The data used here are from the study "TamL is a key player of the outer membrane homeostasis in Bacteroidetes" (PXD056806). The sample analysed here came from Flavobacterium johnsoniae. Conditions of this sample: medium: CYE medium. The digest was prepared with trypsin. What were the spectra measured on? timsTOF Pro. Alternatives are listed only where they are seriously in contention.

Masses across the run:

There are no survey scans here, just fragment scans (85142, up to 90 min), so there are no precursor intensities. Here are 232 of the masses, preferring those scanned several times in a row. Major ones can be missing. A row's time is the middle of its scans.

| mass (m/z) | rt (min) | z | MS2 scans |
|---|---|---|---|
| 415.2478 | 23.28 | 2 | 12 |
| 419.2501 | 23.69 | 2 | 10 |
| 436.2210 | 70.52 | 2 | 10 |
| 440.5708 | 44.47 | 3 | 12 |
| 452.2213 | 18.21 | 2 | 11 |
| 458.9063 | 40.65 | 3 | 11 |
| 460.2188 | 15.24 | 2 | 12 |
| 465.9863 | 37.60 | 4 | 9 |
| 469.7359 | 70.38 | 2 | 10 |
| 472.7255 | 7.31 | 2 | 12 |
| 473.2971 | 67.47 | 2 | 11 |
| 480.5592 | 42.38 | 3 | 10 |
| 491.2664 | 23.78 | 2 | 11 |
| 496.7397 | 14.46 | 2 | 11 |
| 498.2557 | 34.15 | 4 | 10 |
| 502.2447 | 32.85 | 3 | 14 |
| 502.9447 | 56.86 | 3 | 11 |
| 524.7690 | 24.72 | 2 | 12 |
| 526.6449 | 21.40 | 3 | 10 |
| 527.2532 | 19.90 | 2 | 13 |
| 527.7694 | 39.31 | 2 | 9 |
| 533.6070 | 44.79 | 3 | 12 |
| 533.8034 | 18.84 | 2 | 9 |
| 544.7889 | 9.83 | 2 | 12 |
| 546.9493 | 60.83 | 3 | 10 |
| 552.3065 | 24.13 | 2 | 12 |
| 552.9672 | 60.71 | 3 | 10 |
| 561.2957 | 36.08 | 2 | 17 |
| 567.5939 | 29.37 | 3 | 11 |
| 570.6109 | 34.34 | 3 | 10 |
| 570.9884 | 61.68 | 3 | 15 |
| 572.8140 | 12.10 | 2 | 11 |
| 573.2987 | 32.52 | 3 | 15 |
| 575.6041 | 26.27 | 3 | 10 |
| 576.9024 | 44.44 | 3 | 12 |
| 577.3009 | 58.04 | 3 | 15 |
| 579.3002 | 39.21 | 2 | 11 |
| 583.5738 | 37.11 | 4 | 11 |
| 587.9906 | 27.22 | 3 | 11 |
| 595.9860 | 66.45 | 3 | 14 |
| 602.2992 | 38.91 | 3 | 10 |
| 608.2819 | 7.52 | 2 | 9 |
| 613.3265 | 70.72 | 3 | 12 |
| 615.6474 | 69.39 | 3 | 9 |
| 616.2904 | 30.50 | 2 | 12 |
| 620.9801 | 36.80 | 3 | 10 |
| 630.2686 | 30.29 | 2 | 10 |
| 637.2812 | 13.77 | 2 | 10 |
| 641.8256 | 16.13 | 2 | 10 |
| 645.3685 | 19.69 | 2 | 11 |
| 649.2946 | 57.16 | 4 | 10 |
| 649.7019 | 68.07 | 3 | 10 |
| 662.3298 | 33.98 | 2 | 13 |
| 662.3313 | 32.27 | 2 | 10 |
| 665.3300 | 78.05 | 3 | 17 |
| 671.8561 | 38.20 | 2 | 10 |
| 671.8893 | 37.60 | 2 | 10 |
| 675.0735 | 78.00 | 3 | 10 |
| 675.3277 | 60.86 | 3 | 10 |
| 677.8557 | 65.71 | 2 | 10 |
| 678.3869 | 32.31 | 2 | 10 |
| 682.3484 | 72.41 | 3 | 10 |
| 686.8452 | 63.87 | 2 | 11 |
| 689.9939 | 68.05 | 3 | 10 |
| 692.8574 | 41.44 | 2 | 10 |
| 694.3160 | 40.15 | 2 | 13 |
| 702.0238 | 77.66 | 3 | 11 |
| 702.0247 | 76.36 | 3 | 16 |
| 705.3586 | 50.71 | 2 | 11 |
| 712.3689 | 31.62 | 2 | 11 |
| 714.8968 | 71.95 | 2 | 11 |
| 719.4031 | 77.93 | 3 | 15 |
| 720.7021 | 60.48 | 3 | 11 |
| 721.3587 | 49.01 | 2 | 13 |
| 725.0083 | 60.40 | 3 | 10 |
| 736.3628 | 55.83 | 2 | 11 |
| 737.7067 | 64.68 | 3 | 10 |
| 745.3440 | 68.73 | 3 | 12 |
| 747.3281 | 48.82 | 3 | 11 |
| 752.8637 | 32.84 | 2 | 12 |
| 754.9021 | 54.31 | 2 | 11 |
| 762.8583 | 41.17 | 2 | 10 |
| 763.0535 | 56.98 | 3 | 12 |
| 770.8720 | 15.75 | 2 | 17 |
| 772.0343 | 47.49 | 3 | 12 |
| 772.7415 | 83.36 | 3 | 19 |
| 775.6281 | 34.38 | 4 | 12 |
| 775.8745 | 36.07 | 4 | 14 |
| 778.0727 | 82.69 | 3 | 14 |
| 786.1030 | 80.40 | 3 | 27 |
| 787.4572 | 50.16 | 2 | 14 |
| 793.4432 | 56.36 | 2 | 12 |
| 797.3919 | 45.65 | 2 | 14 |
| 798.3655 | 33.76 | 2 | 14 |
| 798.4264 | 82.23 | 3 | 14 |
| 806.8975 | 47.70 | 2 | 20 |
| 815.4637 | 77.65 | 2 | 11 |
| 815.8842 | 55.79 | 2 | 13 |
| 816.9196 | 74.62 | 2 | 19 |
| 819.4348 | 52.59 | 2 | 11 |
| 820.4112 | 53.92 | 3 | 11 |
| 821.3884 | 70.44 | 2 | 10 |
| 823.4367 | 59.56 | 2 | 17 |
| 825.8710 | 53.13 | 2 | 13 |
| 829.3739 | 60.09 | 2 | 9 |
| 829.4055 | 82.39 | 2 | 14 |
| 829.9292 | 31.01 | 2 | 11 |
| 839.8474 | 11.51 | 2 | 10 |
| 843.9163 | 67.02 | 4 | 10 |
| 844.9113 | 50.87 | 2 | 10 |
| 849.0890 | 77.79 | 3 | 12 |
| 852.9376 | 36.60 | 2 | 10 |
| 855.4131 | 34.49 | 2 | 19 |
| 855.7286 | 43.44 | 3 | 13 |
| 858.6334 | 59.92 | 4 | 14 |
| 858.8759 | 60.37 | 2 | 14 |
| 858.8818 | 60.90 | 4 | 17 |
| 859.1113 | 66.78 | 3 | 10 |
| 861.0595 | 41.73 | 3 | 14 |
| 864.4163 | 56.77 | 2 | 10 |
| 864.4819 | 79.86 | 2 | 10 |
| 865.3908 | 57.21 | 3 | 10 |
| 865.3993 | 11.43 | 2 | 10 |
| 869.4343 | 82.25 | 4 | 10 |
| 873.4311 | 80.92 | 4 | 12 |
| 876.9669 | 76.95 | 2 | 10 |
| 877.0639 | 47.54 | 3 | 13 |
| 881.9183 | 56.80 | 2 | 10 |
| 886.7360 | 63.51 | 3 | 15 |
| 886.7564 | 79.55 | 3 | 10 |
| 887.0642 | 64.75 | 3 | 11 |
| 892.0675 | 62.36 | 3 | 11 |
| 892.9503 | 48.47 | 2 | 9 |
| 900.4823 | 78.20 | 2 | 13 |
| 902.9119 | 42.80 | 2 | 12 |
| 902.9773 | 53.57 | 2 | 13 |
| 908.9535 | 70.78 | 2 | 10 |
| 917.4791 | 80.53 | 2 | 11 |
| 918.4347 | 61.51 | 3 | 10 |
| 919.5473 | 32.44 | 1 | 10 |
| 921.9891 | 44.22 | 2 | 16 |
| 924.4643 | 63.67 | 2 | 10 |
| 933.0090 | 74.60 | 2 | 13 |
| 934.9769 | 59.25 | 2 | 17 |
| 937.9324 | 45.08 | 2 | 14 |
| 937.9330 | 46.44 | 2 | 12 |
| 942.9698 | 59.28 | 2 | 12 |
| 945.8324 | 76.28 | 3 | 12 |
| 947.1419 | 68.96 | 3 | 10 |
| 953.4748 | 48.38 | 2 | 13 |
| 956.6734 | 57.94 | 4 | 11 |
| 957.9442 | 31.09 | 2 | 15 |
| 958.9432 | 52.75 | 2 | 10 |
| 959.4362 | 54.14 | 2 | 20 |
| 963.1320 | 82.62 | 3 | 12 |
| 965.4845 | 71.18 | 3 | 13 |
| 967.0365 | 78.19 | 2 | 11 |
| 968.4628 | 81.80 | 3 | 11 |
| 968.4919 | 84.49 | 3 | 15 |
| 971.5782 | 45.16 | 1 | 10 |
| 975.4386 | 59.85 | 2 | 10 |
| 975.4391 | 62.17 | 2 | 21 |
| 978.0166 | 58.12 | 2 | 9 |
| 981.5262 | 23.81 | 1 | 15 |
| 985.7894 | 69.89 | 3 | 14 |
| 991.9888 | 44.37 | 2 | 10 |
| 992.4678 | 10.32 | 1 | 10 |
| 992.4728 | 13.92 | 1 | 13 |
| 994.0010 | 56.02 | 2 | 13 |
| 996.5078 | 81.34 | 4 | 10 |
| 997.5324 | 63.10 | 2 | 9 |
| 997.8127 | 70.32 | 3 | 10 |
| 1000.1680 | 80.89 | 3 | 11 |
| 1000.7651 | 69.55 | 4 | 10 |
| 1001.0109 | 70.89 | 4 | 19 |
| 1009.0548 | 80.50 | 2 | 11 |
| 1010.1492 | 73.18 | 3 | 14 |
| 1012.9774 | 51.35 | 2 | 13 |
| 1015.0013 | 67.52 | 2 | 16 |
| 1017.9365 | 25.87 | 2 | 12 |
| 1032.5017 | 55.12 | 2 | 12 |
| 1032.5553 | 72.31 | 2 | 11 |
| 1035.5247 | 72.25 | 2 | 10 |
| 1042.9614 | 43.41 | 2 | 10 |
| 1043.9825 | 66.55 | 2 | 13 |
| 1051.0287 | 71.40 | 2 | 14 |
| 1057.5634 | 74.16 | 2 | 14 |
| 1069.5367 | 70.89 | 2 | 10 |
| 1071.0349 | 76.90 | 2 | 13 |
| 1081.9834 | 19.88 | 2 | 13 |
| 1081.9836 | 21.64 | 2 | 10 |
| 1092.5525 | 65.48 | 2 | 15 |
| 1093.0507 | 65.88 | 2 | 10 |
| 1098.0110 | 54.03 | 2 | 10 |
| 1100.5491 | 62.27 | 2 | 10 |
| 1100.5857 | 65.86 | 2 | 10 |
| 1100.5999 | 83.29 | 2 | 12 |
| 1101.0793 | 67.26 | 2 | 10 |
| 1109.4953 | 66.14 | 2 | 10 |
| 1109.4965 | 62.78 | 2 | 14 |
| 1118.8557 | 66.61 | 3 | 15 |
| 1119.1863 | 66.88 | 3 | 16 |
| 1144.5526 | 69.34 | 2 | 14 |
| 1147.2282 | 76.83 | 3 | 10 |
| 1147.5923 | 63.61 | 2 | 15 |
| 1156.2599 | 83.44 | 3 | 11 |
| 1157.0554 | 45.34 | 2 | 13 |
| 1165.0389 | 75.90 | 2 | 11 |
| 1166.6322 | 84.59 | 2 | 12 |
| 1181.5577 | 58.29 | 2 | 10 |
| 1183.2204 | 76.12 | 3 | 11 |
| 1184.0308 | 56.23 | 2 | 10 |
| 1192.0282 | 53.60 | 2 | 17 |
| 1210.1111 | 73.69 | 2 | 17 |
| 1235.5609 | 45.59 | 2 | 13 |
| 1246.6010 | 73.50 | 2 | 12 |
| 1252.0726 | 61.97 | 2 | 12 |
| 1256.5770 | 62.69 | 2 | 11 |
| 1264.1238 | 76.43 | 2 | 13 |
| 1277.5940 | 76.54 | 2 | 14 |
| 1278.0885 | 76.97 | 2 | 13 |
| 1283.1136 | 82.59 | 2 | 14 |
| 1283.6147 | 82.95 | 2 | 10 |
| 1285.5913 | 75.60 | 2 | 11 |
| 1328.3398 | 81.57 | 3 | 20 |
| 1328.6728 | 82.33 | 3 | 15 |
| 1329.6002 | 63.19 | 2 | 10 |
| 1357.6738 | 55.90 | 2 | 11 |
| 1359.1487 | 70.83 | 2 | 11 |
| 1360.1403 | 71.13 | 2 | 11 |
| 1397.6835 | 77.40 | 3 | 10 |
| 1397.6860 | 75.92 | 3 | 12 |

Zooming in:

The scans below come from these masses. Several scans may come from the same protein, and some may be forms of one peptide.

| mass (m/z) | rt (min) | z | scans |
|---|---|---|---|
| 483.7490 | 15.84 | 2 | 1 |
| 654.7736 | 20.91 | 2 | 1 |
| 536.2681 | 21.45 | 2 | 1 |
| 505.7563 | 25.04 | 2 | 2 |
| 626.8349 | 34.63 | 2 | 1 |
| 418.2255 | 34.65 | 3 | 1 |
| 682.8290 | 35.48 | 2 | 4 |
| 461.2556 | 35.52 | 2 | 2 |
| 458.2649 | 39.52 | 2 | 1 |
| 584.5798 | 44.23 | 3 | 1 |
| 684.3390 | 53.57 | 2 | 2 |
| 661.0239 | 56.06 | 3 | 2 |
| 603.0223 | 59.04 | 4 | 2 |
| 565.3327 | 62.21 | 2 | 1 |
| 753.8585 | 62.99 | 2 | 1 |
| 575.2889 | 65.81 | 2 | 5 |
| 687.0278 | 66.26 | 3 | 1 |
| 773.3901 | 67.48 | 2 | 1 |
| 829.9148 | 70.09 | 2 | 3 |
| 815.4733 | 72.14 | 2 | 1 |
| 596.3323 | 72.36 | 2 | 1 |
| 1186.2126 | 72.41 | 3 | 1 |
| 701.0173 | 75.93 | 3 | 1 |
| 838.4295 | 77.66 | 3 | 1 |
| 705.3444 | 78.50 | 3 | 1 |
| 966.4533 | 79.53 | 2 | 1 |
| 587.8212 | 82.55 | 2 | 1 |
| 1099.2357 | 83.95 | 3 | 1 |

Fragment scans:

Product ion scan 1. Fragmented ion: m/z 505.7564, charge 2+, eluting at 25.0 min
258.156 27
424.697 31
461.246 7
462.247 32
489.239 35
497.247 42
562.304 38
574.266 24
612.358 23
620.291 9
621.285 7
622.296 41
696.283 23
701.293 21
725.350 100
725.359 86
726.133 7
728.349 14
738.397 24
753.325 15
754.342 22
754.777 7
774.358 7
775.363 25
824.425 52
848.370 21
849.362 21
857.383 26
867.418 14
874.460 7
Ion assignments: a_2 = 258.156; y_4 = 461.246; parent-17^2 = 497.247; y_5 = 562.304; y_6 = 725.359; y_7 = 824.425
Proposed peptides:
* WVYTNTAR (prob. 0.99)
From: Endonuclease/exonuclease/phosphatase (Fjoh_0074, A5FNW0)

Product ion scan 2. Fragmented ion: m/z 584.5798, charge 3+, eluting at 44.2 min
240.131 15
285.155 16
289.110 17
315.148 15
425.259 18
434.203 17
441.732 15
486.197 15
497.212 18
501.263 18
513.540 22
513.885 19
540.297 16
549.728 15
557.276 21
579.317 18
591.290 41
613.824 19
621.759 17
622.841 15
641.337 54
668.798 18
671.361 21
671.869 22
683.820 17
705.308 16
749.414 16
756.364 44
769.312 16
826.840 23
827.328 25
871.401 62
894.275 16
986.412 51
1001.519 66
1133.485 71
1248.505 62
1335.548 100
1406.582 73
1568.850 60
Ion assignments: y_3 = 425.259; b_5-18 = 486.197; y_4 = 540.297; y_5 = 641.337; y_6 = 756.364; y_13^2 = 769.312; y_14^2 = 826.840; y_7 = 871.401; y_8 = 986.412; y_9 = 1133.485; y_10 = 1248.505; y_11 = 1335.548; y_12 = 1406.582
Proposed peptides:
* VDMASDFDDDTDIHR (prob. 0.99)
From: Hypothetical lipoprotein (Fjoh_2891, A5FFW4)

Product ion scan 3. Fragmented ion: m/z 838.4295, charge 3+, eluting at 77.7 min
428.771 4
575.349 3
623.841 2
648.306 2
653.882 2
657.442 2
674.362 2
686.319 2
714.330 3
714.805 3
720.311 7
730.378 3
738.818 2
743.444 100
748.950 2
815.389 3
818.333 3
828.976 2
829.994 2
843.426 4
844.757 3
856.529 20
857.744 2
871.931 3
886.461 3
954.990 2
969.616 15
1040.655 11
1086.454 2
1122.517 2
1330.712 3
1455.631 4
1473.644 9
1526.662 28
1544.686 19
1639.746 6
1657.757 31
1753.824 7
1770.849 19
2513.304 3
Ion assignments: y_8^2 = 428.771; y_5 = 575.349; y_7 = 743.444; y_8 = 856.529; y_9 = 969.616; y_10 = 1040.655; b_13-18 = 1455.631; b_13 = 1473.644; b_14-18 = 1526.662; b_14 = 1544.686; b_15-18 = 1639.746; b_15 = 1657.757; b_16-17 = 1753.824; b_16 = 1770.849; parent = 2513.304
Proposed peptides:
* TLVFNHDSWDNGSAIIPAPAFLK (prob. 0.60)
From: Hypothetical lipoprotein (Fjoh_2891, A5FFW4), if the peptide is right

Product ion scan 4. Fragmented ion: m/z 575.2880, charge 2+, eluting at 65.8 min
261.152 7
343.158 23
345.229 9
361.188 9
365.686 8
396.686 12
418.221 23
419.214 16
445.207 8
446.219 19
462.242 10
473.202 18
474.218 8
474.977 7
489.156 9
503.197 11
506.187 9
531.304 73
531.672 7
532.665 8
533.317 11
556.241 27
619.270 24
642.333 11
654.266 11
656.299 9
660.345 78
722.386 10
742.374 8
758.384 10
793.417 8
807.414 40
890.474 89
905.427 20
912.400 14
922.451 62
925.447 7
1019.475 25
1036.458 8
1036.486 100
Ion assignments: b_3 = 343.158; y_3 = 418.221; b_4-17 = 473.202; internal-NDFE = 506.187; y_4 = 531.304; b_5 = 619.270; y_5-18 = 642.333; y_5 = 660.345; y_6 = 807.414; y_7-17 = 905.427; y_7 = 922.451; y_8 = 1036.486
Proposed peptides:
* LNDFELGWR (prob. 0.99)
From: TonB-dependent receptor (Fjoh_1588, A5FJJ6)

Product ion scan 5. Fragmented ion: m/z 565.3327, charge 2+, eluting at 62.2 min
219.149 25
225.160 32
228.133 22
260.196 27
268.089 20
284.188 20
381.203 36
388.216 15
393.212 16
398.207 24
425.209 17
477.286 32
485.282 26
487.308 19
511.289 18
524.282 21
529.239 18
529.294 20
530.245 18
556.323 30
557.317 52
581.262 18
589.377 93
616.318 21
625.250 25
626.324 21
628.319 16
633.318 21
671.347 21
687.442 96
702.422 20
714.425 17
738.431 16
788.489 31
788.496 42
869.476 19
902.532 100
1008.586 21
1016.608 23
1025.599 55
Ion assignments: b_2 = 228.133; y_2 = 260.196; b_5-18 = 524.282; parent-18^2 = 556.323; y_6 = 687.442; y_7 = 788.489; y_8 = 902.532
Proposed peptides:
* NLNTVTNLLK (prob. 0.90)
From: Uncharacterized conserved protein, DUF1697 family (SAMN05444388_11050, A0A1M5SM37)

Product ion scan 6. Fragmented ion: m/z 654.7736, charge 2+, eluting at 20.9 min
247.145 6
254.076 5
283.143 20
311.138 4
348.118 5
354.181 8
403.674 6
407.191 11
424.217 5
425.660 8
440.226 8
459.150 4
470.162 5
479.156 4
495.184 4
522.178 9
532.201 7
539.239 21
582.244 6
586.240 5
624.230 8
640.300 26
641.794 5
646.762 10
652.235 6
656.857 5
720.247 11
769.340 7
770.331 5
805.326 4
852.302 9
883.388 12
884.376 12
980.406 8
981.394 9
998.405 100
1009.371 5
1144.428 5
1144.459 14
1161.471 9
Ion assignments: a_2 = 283.143; b_2 = 311.138; y_3-17 = 407.191; y_3 = 424.217; y_4 = 539.239; y_5 = 640.300; b_5-17 = 652.235; y_6 = 769.340; y_7 = 883.388; y_8-18 = 980.406; y_8-17 = 981.394; y_8 = 998.405; b_9-18 = 1144.428; y_9 = 1161.471
Proposed peptides:
* FYDNETDNYK (prob. 0.99)
From: TonB-dependent receptor (Fjoh_1588, A5FJJ6)

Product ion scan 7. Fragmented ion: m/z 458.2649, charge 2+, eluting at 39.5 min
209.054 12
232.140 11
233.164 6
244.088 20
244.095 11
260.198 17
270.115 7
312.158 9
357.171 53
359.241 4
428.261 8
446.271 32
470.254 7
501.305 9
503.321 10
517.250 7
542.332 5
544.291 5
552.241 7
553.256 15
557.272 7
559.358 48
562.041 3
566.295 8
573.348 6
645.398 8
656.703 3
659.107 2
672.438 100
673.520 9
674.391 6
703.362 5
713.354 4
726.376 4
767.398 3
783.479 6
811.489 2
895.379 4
Ion assignments: y_2 = 232.140; b_2 = 244.095; b_3 = 357.171; y_4-18 = 428.261; y_4 = 446.271; b_4 = 470.254; y_5-17 = 542.332; y_5 = 559.358; y_6 = 672.438; y_7-17 = 783.479
Proposed peptides:
* DQLILTGR (prob. 0.95)
From: TonB-dependent receptor (Fjoh_1588, A5FJJ6)

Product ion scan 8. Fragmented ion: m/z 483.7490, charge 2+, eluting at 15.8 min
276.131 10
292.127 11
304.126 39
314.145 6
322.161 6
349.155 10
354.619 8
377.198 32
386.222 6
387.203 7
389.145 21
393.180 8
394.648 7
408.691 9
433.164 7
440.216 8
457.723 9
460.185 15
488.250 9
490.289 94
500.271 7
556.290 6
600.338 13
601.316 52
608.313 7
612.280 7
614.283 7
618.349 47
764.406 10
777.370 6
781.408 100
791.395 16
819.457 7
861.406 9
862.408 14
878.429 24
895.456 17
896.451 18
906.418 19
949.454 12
Ion assignments: b_3 = 349.155; y_3 = 377.198; b_4-17 = 460.185; y_4 = 490.289; y_5-18 = 600.338; y_5-17 = 601.316; y_5 = 618.349; y_6 = 781.408; y_7-17 = 878.429; y_7 = 895.456
Proposed peptides:
* ANYQLTEK (prob. 0.99)
From: TonB-dependent receptor (Fjoh_1588, A5FJJ6)

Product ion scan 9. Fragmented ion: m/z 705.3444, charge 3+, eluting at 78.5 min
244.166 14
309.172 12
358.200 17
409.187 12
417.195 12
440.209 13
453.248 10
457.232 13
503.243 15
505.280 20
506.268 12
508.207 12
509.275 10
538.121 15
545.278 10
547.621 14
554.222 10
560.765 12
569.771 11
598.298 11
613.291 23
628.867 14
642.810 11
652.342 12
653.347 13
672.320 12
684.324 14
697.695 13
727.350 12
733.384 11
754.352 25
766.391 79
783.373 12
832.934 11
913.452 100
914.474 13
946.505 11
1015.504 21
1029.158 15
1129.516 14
Ion assignments: y_2 = 244.166; internal-FNF = 409.187; internal-SVET = 417.195; y_7^2 = 457.232; y_4 = 505.280; y_10-18^2 = 613.291; y_5 = 652.342; y_6 = 766.391; y_7 = 913.452; y_9 = 1129.516
Proposed peptides:
* ANSVETGLVNDTFNFFNPK (prob. 0.90)
From: TonB-dependent receptor (Fjoh_1588, A5FJJ6)

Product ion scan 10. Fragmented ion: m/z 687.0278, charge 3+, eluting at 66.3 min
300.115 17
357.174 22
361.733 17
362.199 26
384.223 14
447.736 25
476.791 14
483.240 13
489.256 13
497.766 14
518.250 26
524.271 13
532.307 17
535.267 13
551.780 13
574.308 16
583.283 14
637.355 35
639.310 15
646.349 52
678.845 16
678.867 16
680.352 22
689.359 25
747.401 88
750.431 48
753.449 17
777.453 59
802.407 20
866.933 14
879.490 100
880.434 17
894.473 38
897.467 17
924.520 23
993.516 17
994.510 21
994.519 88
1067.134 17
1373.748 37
Ion assignments: internal-IEN = 357.174; y_3 = 362.199; y_8^2 = 447.736; y_9-18^2 = 489.256; internal-PVEPT = 524.271; y_5 = 532.307; b_6 = 637.355; y_6 = 646.349; y_7 = 747.401; b_7 = 750.431; y_15-17^2 = 802.407; y_16-17^2 = 866.933; b_8 = 879.490; y_8 = 894.473; b_9 = 993.516
Proposed peptides:
* IPVEPTIENATFTNVATNK (prob. 0.99)
From: KAP P-loop domain protein (Fjoh_3630, A5FDT3)

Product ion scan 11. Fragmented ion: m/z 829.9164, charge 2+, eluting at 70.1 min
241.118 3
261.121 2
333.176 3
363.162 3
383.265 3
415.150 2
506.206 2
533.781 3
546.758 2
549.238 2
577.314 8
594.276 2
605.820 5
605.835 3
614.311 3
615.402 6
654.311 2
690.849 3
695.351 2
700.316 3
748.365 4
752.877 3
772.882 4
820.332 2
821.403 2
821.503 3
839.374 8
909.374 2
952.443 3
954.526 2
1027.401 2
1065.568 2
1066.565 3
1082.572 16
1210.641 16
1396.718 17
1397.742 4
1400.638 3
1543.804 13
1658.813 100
Ion assignments: b_4 = 506.206; y_10^2 = 577.314; y_11^2 = 605.820; y_5 = 615.402; b_12^2 = 700.316; b_7 = 820.332; parent-17^2 = 821.403; y_7-18 = 821.503; y_8 = 954.526; b_9-17 = 1027.401; y_9-17 = 1065.568; y_9-17 isotope = 1066.565; y_9 = 1082.572; y_11 = 1210.641; y_12 = 1396.718; y_13 = 1543.804; parent = 1658.813
Proposed peptides:
* DFWGAQDSHLEIIK (prob. 0.99)
From: PhoH-like protein (SAMN05444388_12114, A0A1M7FNI2)

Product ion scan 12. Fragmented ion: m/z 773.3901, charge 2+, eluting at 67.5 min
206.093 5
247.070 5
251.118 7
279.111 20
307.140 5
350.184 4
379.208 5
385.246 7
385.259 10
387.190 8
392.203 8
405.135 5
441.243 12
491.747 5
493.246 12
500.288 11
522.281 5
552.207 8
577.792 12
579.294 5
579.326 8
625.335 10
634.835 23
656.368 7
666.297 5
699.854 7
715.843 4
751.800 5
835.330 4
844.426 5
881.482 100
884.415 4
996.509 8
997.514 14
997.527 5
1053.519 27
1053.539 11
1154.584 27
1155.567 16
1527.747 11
Ion assignments: a_2 = 251.118; b_2 = 279.111; y_3 = 385.259; internal-ITGD = 387.190; b_3 = 392.203; y_8^2 = 441.243; b_4 = 493.246; y_4 = 500.288; y_11^2 = 577.792; y_12-18^2 = 625.335; y_13^2 = 699.854; y_8 = 881.482; y_9 = 996.509; y_10 = 1053.539; y_11 = 1154.584
Proposed peptides:
* FMITGDPGQVDLPR (prob. 0.99)
From: PhoH-like protein (SAMN05444388_12114, A0A1M7FNI2)

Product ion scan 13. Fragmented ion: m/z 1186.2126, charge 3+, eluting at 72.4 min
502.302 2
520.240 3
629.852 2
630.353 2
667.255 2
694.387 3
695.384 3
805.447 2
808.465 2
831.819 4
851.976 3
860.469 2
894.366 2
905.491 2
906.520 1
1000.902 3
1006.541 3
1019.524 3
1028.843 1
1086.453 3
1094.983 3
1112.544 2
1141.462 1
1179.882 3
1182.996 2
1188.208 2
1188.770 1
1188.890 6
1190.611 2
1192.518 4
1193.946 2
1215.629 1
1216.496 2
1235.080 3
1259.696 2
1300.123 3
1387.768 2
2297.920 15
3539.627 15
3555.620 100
Ion assignments: no ion series assigned
Proposed peptides: unknown

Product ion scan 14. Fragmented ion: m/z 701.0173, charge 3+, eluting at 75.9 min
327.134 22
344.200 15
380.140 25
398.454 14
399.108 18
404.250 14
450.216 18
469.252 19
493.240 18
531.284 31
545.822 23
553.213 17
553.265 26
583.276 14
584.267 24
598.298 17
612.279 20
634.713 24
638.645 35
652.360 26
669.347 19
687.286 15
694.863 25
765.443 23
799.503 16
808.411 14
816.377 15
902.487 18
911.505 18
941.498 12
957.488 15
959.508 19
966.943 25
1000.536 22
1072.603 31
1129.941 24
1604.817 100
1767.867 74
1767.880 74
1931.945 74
Ion assignments: b_5 = 598.298; y_12^2 = 694.863; y_7 = 902.487; y_8-18 = 941.498; y_8 = 959.508; y_9 = 1072.603; y_14 = 1604.817; y_15 = 1767.867
Proposed peptides:
* AVYYTDSTQLGAWTHLFK (prob. 0.90)
From: Hypothetical lipoprotein (Fjoh_2891, A5FFW4)

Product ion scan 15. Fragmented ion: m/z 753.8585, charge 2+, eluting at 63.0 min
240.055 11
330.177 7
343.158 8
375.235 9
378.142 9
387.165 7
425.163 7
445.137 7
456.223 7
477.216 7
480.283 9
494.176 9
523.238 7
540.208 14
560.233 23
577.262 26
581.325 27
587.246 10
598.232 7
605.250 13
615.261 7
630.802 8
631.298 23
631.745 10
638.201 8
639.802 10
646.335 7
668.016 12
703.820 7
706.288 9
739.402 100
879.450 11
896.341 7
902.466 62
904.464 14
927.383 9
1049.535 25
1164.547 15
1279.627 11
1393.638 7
Ion assignments: b_3 = 343.158; y_4 = 480.283; internal-NDFY = 540.208; a_5 = 577.262; y_5 = 581.325; b_5-18 = 587.246; b_5 = 605.250; y_11-18^2 = 630.802; y_11-17^2 = 631.298; y_11^2 = 639.802; y_7 = 739.402; y_8 = 902.466; y_9 = 1049.535; y_10 = 1164.547; y_12 = 1393.638
Proposed peptides:
* LDNDFYGTTFSVK (prob. 0.99)
From: TonB-dependent receptor (Fjoh_1588, A5FJJ6)

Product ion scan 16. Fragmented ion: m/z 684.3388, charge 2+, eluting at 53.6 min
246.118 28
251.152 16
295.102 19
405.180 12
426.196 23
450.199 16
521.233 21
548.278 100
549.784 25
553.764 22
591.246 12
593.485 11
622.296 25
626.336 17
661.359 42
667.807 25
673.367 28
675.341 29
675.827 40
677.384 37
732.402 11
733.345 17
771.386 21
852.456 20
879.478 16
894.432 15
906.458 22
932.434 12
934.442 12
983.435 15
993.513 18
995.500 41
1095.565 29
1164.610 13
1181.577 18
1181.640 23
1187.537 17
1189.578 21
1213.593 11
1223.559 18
Ion assignments: a_2 = 246.118; internal-STNF = 450.199; y_4 = 548.278; y_5 = 661.359; parent-18^2 = 675.341; parent-17^2 = 675.827; y_6 = 732.402; y_7 = 879.478; y_8 = 993.513; y_10 = 1181.577
Proposed peptides:
* WSTNFALHYTK (prob. 0.99)
From: TonB-dependent receptor (Fjoh_1588, A5FJJ6)

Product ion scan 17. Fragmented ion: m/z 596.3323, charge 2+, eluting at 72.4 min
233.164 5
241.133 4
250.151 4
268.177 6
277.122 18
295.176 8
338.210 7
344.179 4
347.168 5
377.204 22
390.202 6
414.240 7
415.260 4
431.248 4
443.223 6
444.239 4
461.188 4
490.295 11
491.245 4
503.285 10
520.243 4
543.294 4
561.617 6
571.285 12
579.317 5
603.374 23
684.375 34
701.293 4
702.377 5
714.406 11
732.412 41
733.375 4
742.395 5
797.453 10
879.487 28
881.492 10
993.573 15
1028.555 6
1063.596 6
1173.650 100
Ion assignments: b_3-18 = 295.176; internal-ITE = 344.179; y_3 = 377.204; internal-IFE = 390.202; b_4-17 = 443.223; y_4 = 490.295; internal-IFEL = 503.285; b_5-18 = 571.285; y_5 = 603.374; b_6-18 = 684.375; b_6 = 702.377; y_6-18 = 714.406; y_6 = 732.412; b_7-18 = 797.453; y_7 = 879.487; y_9 = 1063.596
Proposed peptides:
* QAIFELITEK (prob. 0.50)
* QALFELITEK (prob. 0.50)
I/L variants: identical fragment masses.
From: Tryptophan--tRNA ligase (SAMN05444388_108169, A0A1M6PQD6)

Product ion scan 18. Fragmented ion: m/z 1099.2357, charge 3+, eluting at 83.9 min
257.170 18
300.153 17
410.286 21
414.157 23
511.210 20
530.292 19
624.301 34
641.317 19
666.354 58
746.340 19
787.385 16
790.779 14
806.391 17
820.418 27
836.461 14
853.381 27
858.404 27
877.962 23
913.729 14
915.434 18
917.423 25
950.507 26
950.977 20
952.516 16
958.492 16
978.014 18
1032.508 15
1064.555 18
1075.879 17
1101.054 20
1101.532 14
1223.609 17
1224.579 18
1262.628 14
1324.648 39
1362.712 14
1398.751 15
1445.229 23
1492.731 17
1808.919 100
Ion assignments: b_5-17 = 511.210; b_6-17 = 624.301; b_6 = 641.317; y_6 = 666.354; b_8-17 = 820.418; y_8 = 836.461; y_10 = 950.507; y_13 = 1223.609; y_14 = 1324.648
Proposed peptides:
* NLGQDIPVLM[+15.9949]NYLPSVVTTSDAGGGIGYTGIR picked at isotope +1 (prob. 0.55)
From: TonB-dependent receptor (Fjoh_1588, A5FJJ6), if the peptide is right

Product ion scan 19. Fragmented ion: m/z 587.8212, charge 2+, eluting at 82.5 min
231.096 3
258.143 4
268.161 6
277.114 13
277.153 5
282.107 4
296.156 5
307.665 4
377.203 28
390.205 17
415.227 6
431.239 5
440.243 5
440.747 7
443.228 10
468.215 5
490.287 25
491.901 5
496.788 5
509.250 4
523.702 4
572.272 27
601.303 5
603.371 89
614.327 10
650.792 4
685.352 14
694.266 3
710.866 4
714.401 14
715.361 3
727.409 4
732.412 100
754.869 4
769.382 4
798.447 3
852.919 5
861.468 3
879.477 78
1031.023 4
Ion assignments: internal-TE = 231.096; y_2-18 = 258.143; a_3 = 268.161; b_3 = 296.156; y_3 = 377.203; internal-IFE = 390.205; y_7-18^2 = 431.239; y_7^2 = 440.243; b_4 = 443.228; y_4 = 490.287; y_8^2 = 496.788; b_5 = 572.272; y_5 = 603.371; b_6 = 685.352; y_6-18 = 714.401; y_6 = 732.412; b_7 = 798.447; y_7-18 = 861.468; y_7 = 879.477
Proposed peptides:
* [-17.0265]-QAIFELITEK (prob. 0.50)
* [-17.0265]-QALFELITEK (prob. 0.50)
I/L variants: identical fragment masses.
From: Tryptophan--tRNA ligase (SAMN05444388_108169, A0A1M6PQD6)

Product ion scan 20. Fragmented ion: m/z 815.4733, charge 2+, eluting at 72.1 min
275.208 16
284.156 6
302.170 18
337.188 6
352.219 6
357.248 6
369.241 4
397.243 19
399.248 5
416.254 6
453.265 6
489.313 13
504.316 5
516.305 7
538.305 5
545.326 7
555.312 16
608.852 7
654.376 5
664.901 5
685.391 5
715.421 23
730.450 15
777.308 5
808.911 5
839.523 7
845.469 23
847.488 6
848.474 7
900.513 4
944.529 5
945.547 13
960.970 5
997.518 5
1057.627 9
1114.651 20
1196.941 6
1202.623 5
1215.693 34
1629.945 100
Ion assignments: y_2 = 275.208; b_3-18 = 284.156; b_3 = 302.170; b_4-18 = 397.243; b_5 = 516.305; b_6-18 = 555.312; y_12^2 = 664.901; y_13^2 = 715.421; y_6 = 730.450; y_7 = 845.469; b_9 = 900.513; y_8 = 944.529; b_10-17 = 997.518; y_9 = 1057.627; y_10 = 1114.651; y_11 = 1215.693; parent = 1629.945
Proposed peptides:
* SITITGLVN[+0.9840]NILDKK (prob. 0.98)
From: TonB-dependent receptor (Fjoh_1588, A5FJJ6)

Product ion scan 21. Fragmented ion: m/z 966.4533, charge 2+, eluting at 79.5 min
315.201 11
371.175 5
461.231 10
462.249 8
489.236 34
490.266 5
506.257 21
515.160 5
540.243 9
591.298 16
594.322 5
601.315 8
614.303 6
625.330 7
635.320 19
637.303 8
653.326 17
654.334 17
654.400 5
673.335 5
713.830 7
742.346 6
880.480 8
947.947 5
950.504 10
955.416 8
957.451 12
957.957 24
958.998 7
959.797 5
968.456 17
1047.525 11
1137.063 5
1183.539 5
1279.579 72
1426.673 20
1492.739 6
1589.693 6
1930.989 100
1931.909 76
Ion assignments: a_3 = 315.201; b_4-17 = 489.236; b_4 = 506.257; a_5 = 625.330; b_5-18 = 635.320; b_5 = 653.326; y_12^2 = 713.830; y_6 = 742.346; parent-18^2 = 957.451; parent-17^2 = 957.957; y_11 = 1279.579; y_12 = 1426.673; y_13 = 1589.693; parent = 1931.909
Proposed peptides:
* QTIYFPDLPDEFDGFK (prob. 0.90)
From: Calcineurin-like phosphoesterase domain-containing protein (SAMN05444388_101305, A0A1M6RAF8)

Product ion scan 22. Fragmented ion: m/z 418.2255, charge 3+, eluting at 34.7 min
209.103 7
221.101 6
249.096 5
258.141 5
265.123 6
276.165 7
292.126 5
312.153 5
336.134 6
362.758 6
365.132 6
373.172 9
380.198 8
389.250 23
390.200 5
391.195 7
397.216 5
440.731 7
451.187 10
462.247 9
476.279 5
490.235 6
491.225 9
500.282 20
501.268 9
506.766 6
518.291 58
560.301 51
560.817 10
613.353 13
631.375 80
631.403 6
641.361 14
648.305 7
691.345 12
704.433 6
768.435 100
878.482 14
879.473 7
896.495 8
Ion assignments: y_2 = 276.165; y_3 = 389.250; y_4-18 = 500.282; y_4-17 = 501.268; y_4 = 518.291; y_5 = 631.375; y_6 = 768.435; y_7-18 = 878.482; y_7-17 = 879.473; y_7 = 896.495
Proposed peptides:
* DQLQHIEITR (prob. 0.50)
* DQLQHLEITR (prob. 0.50)
I/L variants: identical fragment masses.
From: Tryptophan--tRNA ligase (SAMN05444388_108169, A0A1M6PQD6)

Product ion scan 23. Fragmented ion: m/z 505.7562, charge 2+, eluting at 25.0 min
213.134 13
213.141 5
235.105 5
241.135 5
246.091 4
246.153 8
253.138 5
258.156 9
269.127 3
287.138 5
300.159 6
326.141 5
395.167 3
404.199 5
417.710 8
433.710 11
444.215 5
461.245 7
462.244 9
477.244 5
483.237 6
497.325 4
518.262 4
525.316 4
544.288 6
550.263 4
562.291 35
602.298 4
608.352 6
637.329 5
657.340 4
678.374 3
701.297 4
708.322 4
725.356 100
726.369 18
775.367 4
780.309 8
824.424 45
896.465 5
The same precursor as scan 1 and at about the same time. The peaks in common include scan 1's y_4, y_5, y_6 and y_7.
Ion assignments: y_2 = 246.153; a_2 = 258.156; y_7-17^2 = 404.199; y_4-17 = 444.215; y_4 = 461.245; b_4 = 550.263; y_5 = 562.291; y_6-17 = 708.322; y_6 = 725.356; y_7 = 824.424
Proposed peptides:
* WVYTNTAR (prob. 0.99)
From: Endonuclease/exonuclease/phosphatase (Fjoh_0074, A5FNW0)

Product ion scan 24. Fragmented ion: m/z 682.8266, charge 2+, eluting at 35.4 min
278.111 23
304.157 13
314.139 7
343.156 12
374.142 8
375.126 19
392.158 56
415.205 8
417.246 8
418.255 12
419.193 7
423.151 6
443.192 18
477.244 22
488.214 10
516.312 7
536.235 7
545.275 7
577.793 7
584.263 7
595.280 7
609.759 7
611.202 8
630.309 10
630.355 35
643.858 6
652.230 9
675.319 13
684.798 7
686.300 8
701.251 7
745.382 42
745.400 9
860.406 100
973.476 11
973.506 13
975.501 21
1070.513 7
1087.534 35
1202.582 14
Ion assignments: b_2 = 278.111; y_2 = 304.157; b_3-18 = 374.142; b_3-17 = 375.126; b_3 = 392.158; y_3 = 417.246; b_4-17 = 488.214; y_4 = 516.312; y_5 = 630.355; y_6 = 745.382; y_7 = 860.406; y_8 = 973.506; y_9-17 = 1070.513; y_9 = 1087.534
Proposed peptides:
* YNNIDDNVIER (prob. 0.99)
From: PhoH-like protein (SAMN05444388_12114, A0A1M7FNI2)

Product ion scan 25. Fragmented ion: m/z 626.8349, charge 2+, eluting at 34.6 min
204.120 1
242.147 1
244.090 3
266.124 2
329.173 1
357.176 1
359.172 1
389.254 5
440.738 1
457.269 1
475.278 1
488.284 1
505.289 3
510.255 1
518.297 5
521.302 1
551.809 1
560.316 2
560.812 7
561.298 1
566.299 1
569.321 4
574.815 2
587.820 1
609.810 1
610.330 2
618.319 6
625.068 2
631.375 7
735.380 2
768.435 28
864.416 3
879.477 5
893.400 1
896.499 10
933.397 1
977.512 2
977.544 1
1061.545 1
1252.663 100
Ion assignments: internal-QL = 242.147; b_2 = 244.090; internal-QH = 266.124; b_3 = 357.176; y_3 = 389.254; y_8^2 = 505.289; y_4 = 518.297; y_9-18^2 = 560.316; y_9-17^2 = 560.812; y_9^2 = 569.321; parent-17^2 = 618.319; y_5 = 631.375; b_6 = 735.380; y_6 = 768.435; b_7 = 864.416; y_7-17 = 879.477; y_7 = 896.499; b_8 = 977.512; b_9-17 = 1061.545; parent = 1252.663
Proposed peptides:
* DQLQHIEITR (prob. 0.50)
* DQLQHLEITR (prob. 0.50)
I/L variants: identical fragment masses.
From: Tryptophan--tRNA ligase (SAMN05444388_108169, A0A1M6PQD6)

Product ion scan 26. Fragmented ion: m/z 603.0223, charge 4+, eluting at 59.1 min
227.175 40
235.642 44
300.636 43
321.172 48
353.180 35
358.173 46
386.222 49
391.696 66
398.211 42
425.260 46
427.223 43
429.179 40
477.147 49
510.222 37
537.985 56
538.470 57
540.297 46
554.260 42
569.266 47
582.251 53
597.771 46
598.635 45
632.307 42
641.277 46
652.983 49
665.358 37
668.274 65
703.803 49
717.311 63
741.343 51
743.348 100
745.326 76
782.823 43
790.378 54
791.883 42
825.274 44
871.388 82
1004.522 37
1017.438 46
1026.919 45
Relative to scan 2, the neutral mass is about 657.34 Da heavier. Recurring here: that scan's y_3, y_4 and y_7.
Ion assignments: y_5^2 = 321.172; y_3 = 425.260; y_19^4 = 537.985; y_4 = 540.297; y_11^2 = 668.274; y_12^2 = 703.803; y_7 = 871.388; y_18-18^2 = 1017.438
Proposed peptides:
* FLPDGKVDMASDFDDDTDIHR (prob. 0.90)
From: Hypothetical lipoprotein (Fjoh_2891, A5FFW4)

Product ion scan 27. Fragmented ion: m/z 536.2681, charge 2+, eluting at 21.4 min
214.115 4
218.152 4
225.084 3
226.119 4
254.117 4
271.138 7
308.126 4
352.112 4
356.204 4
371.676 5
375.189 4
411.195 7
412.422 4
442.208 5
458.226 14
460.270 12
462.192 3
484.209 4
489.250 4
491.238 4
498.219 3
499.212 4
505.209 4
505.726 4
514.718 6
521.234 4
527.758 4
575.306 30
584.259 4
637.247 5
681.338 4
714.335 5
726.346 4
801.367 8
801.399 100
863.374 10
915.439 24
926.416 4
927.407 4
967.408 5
Ion assignments: no ion series assigned
Proposed peptides: unidentified

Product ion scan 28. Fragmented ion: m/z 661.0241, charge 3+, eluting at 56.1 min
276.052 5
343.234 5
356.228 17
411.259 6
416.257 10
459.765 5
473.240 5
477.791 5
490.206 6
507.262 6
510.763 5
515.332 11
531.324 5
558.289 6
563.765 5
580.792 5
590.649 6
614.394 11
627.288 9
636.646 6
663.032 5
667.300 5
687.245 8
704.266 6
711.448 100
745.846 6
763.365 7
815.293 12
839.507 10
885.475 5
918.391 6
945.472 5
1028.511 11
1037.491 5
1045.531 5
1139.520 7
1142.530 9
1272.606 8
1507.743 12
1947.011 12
Ion assignments: b_3 = 343.234; y_6^2 = 356.228; y_3 = 416.257; y_4 = 515.332; y_5 = 614.394; b_11-17^2 = 627.288; y_6 = 711.448; y_13^2 = 763.365; y_7 = 839.507; b_9 = 1028.511; b_10 = 1142.530; y_13-18 = 1507.743
Proposed peptides:
* KITLPAEC[+57.0215]DNQPVVQIR (prob. 0.99)
From: Endonuclease/exonuclease/phosphatase (Fjoh_0074, A5FNW0)

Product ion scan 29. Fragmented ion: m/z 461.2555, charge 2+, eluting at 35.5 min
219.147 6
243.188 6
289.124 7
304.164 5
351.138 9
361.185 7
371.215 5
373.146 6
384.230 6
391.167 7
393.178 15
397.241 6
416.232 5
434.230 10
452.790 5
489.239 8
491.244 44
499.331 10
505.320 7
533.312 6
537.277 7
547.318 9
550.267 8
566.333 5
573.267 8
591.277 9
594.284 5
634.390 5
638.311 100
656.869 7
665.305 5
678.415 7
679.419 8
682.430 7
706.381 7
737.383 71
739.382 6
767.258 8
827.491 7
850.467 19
Ion assignments: internal-VFG = 304.164; internal-VFGG = 361.185; y_4 = 434.230; y_5 = 491.244; y_6 = 638.311; y_7 = 737.383; y_8 = 850.467
Proposed peptides:
* ALVFGGTEK (prob. 0.99)
From: TonB-dependent receptor (Fjoh_1588, A5FJJ6)

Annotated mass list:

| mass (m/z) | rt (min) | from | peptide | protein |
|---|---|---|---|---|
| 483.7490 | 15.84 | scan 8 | ANYQLTEK | TonB-dependent receptor (A5FJJ6) |
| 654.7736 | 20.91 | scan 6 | FYDNETDNYK | TonB-dependent receptor (A5FJJ6) |
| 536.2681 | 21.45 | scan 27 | unknown | - |
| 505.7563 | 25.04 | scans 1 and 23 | WVYTNTAR | Endonuclease/exonuclease/phosphatase (A5FNW0) |
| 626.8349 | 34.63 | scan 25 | DQLQHIEITR (I or L uncertain) | Tryptophan--tRNA ligase (A0A1M6PQD6) |
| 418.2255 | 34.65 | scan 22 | DQLQHIEITR (I or L uncertain) | Tryptophan--tRNA ligase (A0A1M6PQD6) |
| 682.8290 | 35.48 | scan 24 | YNNIDDNVIER | PhoH-like protein (A0A1M7FNI2) |
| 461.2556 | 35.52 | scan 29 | ALVFGGTEK | TonB-dependent receptor (A5FJJ6) |
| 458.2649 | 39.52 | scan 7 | DQLILTGR | TonB-dependent receptor (A5FJJ6) |
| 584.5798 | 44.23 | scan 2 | VDMASDFDDDTDIHR | Hypothetical lipoprotein (A5FFW4) |
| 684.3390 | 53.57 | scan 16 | WSTNFALHYTK | TonB-dependent receptor (A5FJJ6) |
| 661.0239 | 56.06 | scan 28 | KITLPAEC[+57.0215]DNQPVVQIR | Endonuclease/exonuclease/phosphatase (A5FNW0) |
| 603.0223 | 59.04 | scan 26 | FLPDGKVDMASDFDDDTDIHR | Hypothetical lipoprotein (A5FFW4) |
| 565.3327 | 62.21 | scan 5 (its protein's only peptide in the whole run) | NLNTVTNLLK | Uncharacterized conserved protein, DUF1697 family (A0A1M5SM37) (rests on one peptide) |
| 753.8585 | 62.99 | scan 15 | LDNDFYGTTFSVK | TonB-dependent receptor (A5FJJ6) |
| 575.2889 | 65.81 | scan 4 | LNDFELGWR | TonB-dependent receptor (A5FJJ6) |
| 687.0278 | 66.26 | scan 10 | IPVEPTIENATFTNVATNK | KAP P-loop domain protein (A5FDT3) |
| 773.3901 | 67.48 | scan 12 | FMITGDPGQVDLPR | PhoH-like protein (A0A1M7FNI2) |
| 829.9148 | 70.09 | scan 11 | DFWGAQDSHLEIIK | PhoH-like protein (A0A1M7FNI2) |
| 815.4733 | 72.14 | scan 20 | SITITGLVN[+0.9840]NILDKK | TonB-dependent receptor (A5FJJ6) |
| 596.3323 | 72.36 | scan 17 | QAIFELITEK (I or L uncertain) | Tryptophan--tRNA ligase (A0A1M6PQD6) |
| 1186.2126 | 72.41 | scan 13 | unknown | - |
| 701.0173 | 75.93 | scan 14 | AVYYTDSTQLGAWTHLFK | Hypothetical lipoprotein (A5FFW4) |
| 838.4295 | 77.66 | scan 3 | TLVFNHDSWDNGSAIIPAPAFLK (uncertain) | Hypothetical lipoprotein (A5FFW4), if the peptide is right |
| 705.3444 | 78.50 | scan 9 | ANSVETGLVNDTFNFFNPK | TonB-dependent receptor (A5FJJ6) |
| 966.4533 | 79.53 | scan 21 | QTIYFPDLPDEFDGFK | Calcineurin-like phosphoesterase domain-containing protein (A0A1M6RAF8) |
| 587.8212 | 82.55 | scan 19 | [-17.0265]-QAIFELITEK (I or L uncertain) | Tryptophan--tRNA ligase (A0A1M6PQD6) |
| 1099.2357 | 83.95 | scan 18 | NLGQDIPVLM[+15.9949]NYLPSVVTTSDAGGGIGYTGIR picked at isotope +1 (uncertain) | TonB-dependent receptor (A5FJJ6), if the peptide is right |

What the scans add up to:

- Scans 1, 23 and 28: 2 peptides of Endonuclease/exonuclease/phosphatase (Fjoh_0074, A5FNW0). These scans cover residues 189-205 and 486-493 of its 1133 residues.
- Scans 2, 14 and 26: 3 peptides of Hypothetical lipoprotein (Fjoh_2891, A5FFW4). These scans cover residues 59-97 of its 447 residues. Scan 3 may belong here too.
- Scans 4, 6, 7, 8, 9, 15, 16, 20 and 29: 9 peptides of TonB-dependent receptor (Fjoh_1588, A5FJJ6). These scans cover residues 251-259, 293-302, 318-328, 364-376, 432-439, 455-473, 512-520, 539-546 and 672-686 of its 716 residues. Scan 18 may belong here too.
- Scans 11, 12 and 24: 3 peptides of PhoH-like protein (SAMN05444388_12114, A0A1M7FNI2). These scans cover residues 15-28, 69-79 and 254-267 of its 316 residues.
- Scans 17, 19, 22 and 25: 2 peptides of Tryptophan--tRNA ligase (SAMN05444388_108169, A0A1M6PQD6). These scans cover residues 148-157 and 267-276 of its 324 residues.